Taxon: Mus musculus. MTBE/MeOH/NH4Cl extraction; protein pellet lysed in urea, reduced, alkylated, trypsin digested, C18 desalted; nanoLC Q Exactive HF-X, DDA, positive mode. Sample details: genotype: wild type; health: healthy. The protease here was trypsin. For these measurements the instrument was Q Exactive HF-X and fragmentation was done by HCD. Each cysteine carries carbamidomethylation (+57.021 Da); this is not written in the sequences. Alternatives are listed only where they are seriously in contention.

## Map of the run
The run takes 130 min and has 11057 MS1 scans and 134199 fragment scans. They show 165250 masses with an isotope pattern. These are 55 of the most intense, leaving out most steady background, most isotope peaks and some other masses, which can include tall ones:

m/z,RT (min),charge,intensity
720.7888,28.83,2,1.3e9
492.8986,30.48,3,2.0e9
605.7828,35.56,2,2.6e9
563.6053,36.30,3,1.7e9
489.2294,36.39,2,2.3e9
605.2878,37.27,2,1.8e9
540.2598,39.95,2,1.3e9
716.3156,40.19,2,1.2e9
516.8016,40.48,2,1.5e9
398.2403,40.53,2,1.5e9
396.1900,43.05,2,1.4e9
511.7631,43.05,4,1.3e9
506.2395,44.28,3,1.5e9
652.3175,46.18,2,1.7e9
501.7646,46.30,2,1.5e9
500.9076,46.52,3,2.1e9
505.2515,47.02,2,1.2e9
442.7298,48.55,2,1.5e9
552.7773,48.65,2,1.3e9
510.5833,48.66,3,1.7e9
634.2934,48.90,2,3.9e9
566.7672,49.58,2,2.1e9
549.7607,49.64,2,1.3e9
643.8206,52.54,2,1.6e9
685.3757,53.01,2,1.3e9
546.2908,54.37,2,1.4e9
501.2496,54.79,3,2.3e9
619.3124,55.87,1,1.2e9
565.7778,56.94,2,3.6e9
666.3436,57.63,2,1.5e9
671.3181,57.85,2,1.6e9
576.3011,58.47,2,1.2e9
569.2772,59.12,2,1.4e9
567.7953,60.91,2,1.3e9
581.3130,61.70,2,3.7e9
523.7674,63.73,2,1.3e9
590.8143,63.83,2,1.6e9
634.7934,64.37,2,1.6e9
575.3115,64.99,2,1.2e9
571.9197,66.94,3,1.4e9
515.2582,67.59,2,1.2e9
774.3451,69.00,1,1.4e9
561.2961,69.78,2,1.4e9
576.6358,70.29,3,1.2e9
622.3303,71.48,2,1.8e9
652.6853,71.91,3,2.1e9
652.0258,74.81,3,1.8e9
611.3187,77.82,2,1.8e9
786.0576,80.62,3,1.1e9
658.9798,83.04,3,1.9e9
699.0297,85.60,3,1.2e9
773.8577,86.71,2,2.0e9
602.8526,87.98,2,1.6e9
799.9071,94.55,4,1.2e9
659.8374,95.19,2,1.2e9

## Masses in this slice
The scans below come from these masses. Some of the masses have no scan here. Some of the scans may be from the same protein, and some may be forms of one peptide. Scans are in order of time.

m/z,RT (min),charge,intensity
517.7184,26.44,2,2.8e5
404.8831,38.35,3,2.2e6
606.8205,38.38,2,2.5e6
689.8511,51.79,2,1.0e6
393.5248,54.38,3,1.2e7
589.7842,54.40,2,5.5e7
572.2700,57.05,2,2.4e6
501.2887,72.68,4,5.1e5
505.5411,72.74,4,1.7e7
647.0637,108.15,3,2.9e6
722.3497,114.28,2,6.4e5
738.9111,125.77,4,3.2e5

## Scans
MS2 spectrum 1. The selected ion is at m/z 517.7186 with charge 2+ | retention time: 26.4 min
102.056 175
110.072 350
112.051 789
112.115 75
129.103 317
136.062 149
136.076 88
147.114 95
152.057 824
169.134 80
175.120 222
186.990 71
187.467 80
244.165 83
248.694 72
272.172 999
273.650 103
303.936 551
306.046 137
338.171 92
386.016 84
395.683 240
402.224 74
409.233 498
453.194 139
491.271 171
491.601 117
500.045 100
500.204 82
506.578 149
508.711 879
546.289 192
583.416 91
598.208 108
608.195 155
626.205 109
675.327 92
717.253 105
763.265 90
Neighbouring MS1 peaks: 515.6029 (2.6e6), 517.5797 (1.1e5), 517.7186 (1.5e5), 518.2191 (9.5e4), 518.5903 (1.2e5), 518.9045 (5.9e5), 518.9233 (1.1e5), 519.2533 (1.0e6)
Top candidate: EDDEHHPR - secure, 99%
Matched peaks:
102.056  a1
110.072  imm H
175.120  y1
272.172  y2
273.650  y4++
338.171  y5++
395.683  y6++
409.233  y3
453.194  y7++
508.711  parent-H2O++
546.289  y4
598.208  a5
608.195  b5-H2O
626.205  b5
675.327  y5
763.265  b6

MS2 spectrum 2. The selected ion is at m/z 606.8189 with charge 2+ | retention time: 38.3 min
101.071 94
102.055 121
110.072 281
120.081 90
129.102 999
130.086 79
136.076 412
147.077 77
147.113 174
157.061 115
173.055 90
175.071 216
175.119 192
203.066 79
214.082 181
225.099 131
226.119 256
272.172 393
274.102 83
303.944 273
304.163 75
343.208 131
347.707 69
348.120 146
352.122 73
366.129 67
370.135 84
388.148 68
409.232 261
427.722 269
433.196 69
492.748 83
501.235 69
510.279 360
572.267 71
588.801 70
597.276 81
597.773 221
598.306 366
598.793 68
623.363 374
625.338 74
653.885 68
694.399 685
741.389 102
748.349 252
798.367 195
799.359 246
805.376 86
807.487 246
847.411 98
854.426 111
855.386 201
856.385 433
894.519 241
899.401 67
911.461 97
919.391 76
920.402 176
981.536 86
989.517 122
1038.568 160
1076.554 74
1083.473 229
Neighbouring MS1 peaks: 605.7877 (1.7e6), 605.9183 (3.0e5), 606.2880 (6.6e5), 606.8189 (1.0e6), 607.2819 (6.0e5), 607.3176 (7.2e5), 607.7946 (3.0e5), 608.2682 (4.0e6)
Top candidate: SSGSSLALTHPR - secure, 99%
Matched peaks:
110.072  imm H
147.077  a2
157.061  b2-H2O
175.071  b2
175.119  y1
214.082  b3-H2O
272.172  y2
347.707  y6++
388.148  b5-H2O
409.232  y3
501.235  b6-H2O
510.279  y4
572.267  b7-H2O
598.306  parent-NH3++
623.363  y5
694.399  y6
807.487  y7
894.519  y8
981.536  y9
1038.568  y10

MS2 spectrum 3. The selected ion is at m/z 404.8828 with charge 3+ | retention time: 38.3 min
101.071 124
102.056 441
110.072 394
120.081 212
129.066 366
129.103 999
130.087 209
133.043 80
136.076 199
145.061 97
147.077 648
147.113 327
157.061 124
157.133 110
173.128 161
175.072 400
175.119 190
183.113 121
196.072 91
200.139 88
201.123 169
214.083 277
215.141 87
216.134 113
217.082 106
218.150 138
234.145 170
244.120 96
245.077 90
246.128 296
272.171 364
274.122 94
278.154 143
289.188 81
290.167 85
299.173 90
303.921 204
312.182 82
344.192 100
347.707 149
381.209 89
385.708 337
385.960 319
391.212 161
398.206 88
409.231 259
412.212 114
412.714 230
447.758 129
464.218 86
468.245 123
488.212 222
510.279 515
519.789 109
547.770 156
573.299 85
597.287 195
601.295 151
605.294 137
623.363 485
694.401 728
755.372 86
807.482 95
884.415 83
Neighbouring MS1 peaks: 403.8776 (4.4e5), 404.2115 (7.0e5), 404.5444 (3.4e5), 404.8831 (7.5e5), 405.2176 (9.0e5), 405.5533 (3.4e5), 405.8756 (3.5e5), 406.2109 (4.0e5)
Same neutral mass as scan 2, in a different charge state and at about the same time. Shared peaks include scan 2's y1, y2, y3, y4, y5, y6, y6++ and y7.
Top candidate: SSGSSLALTHPR - secure, 99%
Matched peaks:
110.072  imm H
147.077  a2
157.061  b2-H2O
175.072  b2
175.119  y1
214.083  b3-H2O
272.171  y2
312.182  y5++
347.707  y6++
409.231  y3
447.758  y8++
510.279  y4
519.789  y10++
623.363  y5
694.401  y6
807.482  y7

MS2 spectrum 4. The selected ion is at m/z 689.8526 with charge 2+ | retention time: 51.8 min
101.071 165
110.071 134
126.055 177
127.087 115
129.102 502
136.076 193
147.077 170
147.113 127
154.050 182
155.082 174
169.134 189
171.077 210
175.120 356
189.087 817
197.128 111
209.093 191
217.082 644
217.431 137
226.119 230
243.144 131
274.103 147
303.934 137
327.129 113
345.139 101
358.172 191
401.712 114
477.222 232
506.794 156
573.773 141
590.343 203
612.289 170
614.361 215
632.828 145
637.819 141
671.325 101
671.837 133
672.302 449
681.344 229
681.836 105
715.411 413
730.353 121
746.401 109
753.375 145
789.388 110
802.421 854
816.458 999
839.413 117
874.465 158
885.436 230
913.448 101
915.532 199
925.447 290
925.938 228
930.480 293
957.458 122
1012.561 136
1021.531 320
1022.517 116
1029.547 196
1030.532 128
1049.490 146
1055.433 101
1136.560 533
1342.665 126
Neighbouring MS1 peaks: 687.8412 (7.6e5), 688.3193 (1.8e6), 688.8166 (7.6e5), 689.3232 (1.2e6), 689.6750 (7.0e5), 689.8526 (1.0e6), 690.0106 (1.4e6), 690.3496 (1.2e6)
Top candidate: NKDFQEVTLER - secure, 99%
Matched peaks:
101.071  imm Q
175.120  y1
226.119  b2-NH3
243.144  b2
358.172  b3
632.828  y10++
681.344  parent-NH3++
746.401  y6
874.465  y7
1021.531  y8
1136.560  y9

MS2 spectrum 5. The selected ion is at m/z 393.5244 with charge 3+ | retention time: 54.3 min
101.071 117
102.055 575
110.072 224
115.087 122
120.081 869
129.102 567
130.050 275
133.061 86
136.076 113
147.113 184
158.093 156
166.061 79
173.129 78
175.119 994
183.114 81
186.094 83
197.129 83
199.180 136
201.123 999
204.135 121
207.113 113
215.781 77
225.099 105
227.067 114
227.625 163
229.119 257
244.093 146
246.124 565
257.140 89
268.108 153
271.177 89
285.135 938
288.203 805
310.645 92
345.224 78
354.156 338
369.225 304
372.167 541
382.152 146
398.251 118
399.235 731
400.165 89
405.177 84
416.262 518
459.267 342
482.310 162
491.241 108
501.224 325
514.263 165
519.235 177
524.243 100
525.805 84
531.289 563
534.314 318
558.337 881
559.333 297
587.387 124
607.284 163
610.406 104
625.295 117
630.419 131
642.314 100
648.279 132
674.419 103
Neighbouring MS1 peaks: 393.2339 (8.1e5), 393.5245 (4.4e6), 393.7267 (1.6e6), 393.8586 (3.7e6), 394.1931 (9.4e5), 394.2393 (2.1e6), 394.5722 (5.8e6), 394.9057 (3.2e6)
Top candidate: FHSFEDQLR - secure, 99%
Matched peaks:
101.071  imm Q
102.055  imm E
110.072  imm H
120.081  imm F
158.093  y1-NH3
175.119  y1
225.099  internal HS
244.093  internal DQ
257.140  a2
271.177  y2-NH3
285.135  b2
288.203  y2
354.156  b3-H2O
372.167  b3
382.152  b6++
398.251  y3-H2O
399.235  y3-NH3
416.262  y3
491.241  a4
501.224  b4-H2O
514.263  y4-NH3
519.235  b4
531.289  y4
648.279  b5

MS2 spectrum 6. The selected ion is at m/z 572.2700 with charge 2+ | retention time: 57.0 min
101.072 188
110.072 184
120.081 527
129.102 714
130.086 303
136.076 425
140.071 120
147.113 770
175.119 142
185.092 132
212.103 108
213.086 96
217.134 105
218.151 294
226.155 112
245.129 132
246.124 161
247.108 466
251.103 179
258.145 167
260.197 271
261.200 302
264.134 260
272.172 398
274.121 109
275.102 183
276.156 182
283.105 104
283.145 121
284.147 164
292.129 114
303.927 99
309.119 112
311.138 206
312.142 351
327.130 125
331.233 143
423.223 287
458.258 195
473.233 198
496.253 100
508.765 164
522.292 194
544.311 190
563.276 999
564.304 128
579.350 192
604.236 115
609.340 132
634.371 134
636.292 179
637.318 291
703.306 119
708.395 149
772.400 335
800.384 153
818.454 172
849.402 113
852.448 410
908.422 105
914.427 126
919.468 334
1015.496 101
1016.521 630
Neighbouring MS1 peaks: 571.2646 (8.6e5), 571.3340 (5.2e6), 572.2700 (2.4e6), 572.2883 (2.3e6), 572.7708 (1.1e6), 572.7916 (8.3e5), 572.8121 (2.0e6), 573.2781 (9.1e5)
Top candidate: QTNYDVFEK - secure, 99%
Matched peaks:
101.072  a1
120.081  imm F
129.102  y1-H2O
130.086  y1-NH3
136.076  imm Y
147.113  y1
212.103  b2-H2O
213.086  b2-NH3
258.145  y2-H2O
276.156  y2
327.130  b3-NH3
423.223  y3
522.292  y4
604.236  b5-H2O
637.318  y5
703.306  b6-H2O
800.384  y6
914.427  y7
Probable second peptide in the scan: KPFYLYTGR (2+), giving y1 175.119, b2 226.155, y4 496.253, y5 609.340, y6 772.400, y7 919.468, y8 1016.521

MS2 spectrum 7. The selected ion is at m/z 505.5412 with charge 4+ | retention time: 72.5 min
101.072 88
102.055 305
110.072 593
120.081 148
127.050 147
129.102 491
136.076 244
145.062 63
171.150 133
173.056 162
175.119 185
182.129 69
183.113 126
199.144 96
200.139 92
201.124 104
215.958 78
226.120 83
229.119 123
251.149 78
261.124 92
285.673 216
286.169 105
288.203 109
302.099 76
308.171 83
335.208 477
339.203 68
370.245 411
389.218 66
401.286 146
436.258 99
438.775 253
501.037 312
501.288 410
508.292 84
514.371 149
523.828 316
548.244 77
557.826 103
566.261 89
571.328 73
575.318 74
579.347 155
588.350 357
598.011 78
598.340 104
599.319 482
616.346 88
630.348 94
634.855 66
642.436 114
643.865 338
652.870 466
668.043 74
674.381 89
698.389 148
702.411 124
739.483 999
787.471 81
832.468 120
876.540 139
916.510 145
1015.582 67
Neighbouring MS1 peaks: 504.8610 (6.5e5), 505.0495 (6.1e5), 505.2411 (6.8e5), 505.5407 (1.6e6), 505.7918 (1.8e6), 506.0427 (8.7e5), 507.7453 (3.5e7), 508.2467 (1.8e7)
Top candidate: QVKPYVEEGLHPQIIIR - secure, 99%
Matched peaks:
101.072  a1
102.055  imm E
110.072  imm H
136.076  imm Y
175.119  y1
200.139  a2
201.124  internal VE-CO
226.120  internal PQ
229.119  internal VE
251.149  internal LH
261.124  internal PY
288.203  y2
308.171  internal GLH
339.203  b3-NH3
370.245  y6++
389.218  internal KPY
401.286  y3
436.258  b4-NH3
438.775  y7++
501.037  parent-H2O++++
501.288  parent-NH3++++
514.371  y4
523.828  y9++
579.347  y10-H2O++
588.350  y10++
598.011  y15+++
598.340  b5-H2O
599.319  b5-NH3
616.346  b5
642.436  y5
643.865  y11-H2O++
652.870  y11++
698.389  b6-NH3
702.411  y12++
739.483  y6
832.468  y14++
876.540  y7

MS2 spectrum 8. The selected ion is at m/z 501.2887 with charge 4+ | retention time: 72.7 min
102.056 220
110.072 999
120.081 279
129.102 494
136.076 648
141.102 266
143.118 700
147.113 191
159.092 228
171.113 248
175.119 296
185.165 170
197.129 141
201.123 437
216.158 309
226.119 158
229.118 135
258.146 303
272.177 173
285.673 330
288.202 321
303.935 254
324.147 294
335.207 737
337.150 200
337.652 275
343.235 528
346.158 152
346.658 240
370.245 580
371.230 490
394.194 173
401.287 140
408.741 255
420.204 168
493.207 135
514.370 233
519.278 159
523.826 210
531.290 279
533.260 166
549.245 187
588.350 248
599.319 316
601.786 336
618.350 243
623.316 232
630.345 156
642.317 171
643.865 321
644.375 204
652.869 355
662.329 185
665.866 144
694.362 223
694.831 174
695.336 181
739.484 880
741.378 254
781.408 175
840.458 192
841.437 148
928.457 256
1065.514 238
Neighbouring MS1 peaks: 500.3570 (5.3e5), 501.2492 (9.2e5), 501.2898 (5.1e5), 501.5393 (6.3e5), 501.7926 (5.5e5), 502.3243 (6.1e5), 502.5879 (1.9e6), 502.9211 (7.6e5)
Relative to scan 7, the neutral mass is about 17.01 Da lighter. The peaks in common include scan 7's y2, y3, y4, y6, y6++, y9++, y10++ and y11++.
Top candidate: [-17.0265]-QVKPYVEEGLHPQIIIR - probable, 90%
Matched peaks:
102.056  imm E
110.072  imm H
136.076  imm Y
175.119  y1
288.202  y2
370.245  y6++
401.287  y3
514.370  y4
523.826  y9++
588.350  y10++
599.319  b5
623.316  b11-H2O++
643.865  y11-H2O++
652.869  y11++
739.484  y6

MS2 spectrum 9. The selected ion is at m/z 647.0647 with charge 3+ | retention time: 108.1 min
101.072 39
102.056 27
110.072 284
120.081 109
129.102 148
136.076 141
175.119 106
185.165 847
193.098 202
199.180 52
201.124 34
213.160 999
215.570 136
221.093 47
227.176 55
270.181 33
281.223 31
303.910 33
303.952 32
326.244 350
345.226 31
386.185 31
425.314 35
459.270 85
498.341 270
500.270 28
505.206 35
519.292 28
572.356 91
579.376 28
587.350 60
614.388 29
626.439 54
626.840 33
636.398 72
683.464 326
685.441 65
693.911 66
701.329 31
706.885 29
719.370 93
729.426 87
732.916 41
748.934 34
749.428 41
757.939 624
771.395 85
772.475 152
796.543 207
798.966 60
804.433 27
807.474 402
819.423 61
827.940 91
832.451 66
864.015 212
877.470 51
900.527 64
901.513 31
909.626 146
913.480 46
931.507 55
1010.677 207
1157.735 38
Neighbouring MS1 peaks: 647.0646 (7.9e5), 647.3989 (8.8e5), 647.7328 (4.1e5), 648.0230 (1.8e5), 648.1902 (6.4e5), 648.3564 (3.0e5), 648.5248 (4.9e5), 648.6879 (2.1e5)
Top candidate: VLLVGADNFTLLGKPLLR - secure, 99%
Matched peaks:
120.081  imm F
175.119  y1
185.165  a2
199.180  internal LL-CO
213.160  b2
227.176  internal LL
270.181  internal LVG
326.244  b3
425.314  b4
498.341  y4
579.376  y10++
626.439  y5
636.398  y11++
683.464  y6
693.911  y12++
729.426  y13++
748.934  y14-H2O++
749.428  y14-NH3++
757.939  y14++
796.543  y7
798.966  y15-NH3++
807.474  y15++
864.015  y16++
909.626  y8
1010.677  y9
1157.735  y10

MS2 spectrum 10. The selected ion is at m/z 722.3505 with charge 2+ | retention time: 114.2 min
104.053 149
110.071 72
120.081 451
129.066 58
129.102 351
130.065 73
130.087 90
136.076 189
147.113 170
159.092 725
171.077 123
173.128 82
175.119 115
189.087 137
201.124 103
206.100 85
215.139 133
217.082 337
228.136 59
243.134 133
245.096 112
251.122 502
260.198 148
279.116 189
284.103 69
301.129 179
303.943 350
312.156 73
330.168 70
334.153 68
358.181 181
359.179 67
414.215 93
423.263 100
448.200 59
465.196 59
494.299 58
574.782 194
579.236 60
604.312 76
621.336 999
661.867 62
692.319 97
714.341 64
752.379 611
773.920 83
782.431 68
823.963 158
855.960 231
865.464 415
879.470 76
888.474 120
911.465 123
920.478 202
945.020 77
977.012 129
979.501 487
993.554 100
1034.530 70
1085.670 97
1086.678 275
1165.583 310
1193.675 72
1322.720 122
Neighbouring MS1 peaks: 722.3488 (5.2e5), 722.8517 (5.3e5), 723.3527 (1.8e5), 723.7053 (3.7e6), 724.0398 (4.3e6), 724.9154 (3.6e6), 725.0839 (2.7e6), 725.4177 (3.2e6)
Top candidate: MFWNLMPFTTR - secure, 99%
Matched peaks:
104.053  imm M
120.081  imm F
159.092  imm W
175.119  y1
228.136  internal NL
251.122  a2
279.116  b2
301.129  internal WN
334.153  internal FW
414.215  internal WNL
448.200  internal FWN
465.196  b3
574.782  y9-NH3++
579.236  b4
604.312  y5-NH3
621.336  y5
692.319  b5
752.379  y6
865.464  y7
979.501  y8
1165.583  y9

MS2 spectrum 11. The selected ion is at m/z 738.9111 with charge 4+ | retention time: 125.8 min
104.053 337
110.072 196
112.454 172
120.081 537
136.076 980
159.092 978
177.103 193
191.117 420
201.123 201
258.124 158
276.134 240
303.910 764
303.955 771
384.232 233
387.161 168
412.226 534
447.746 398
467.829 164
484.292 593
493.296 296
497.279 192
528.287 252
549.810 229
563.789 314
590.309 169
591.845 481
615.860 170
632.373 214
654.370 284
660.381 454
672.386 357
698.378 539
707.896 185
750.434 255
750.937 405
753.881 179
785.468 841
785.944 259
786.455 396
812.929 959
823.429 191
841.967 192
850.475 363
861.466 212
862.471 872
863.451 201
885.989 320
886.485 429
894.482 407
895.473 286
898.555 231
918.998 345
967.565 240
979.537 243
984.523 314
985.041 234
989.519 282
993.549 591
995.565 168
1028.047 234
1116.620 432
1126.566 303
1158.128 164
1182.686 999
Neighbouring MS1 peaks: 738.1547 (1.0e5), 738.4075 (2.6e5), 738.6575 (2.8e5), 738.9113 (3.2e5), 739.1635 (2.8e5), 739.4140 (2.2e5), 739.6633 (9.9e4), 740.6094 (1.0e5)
Top candidate: RALPFSLISMLVTQGLVHQGYLAANPR - secure, 99%
Matched peaks:
104.053  imm M
110.072  imm H
120.081  imm F
136.076  imm Y
201.123  internal SL
384.232  b7-H2O++
484.292  b9-H2O++
493.296  b9++
528.287  y5
549.810  b10-H2O++
563.789  y10++
654.370  b6-H2O
672.386  b6
698.378  y13++
753.881  y14-NH3++
785.468  b7
812.929  y15++
861.466  y8
862.471  y16++
894.482  b25+++
898.555  b8
918.998  y17++
967.565  b9-H2O
984.523  y18++
989.519  y9
1028.047  y19++
1116.620  b10
1126.566  y10

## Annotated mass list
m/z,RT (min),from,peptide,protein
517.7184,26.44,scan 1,EDDEHHPR,Dnaja1
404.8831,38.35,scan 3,SSGSSLALTHPR,Slc37a2
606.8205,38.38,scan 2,SSGSSLALTHPR,Slc37a2
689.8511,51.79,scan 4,NKDFQEVTLER,Ciao3
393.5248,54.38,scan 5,FHSFEDQLR,Ociad2
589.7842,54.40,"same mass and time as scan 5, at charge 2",FHSFEDQLR,Ociad2
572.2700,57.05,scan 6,QTNYDVFEK,Mrps15
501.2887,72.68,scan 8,[-17.0265]-QVKPYVEEGLHPQIIIR,Cct7
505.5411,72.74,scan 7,QVKPYVEEGLHPQIIIR,Cct7
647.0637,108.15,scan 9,VLLVGADNFTLLGKPLLR,Mrpl21
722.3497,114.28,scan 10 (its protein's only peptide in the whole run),MFWNLMPFTTR,Stat5b (rests on one peptide)
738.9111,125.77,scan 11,RALPFSLISMLVTQGLVHQGYLAANPR,Ociad2

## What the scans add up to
- Scans 5 and 11: 2 peptides of OCIA domain-containing protein 2 (Ociad2, Q9D8W7). These scans cover residues 54-80 and 110-118 of its 154 residues.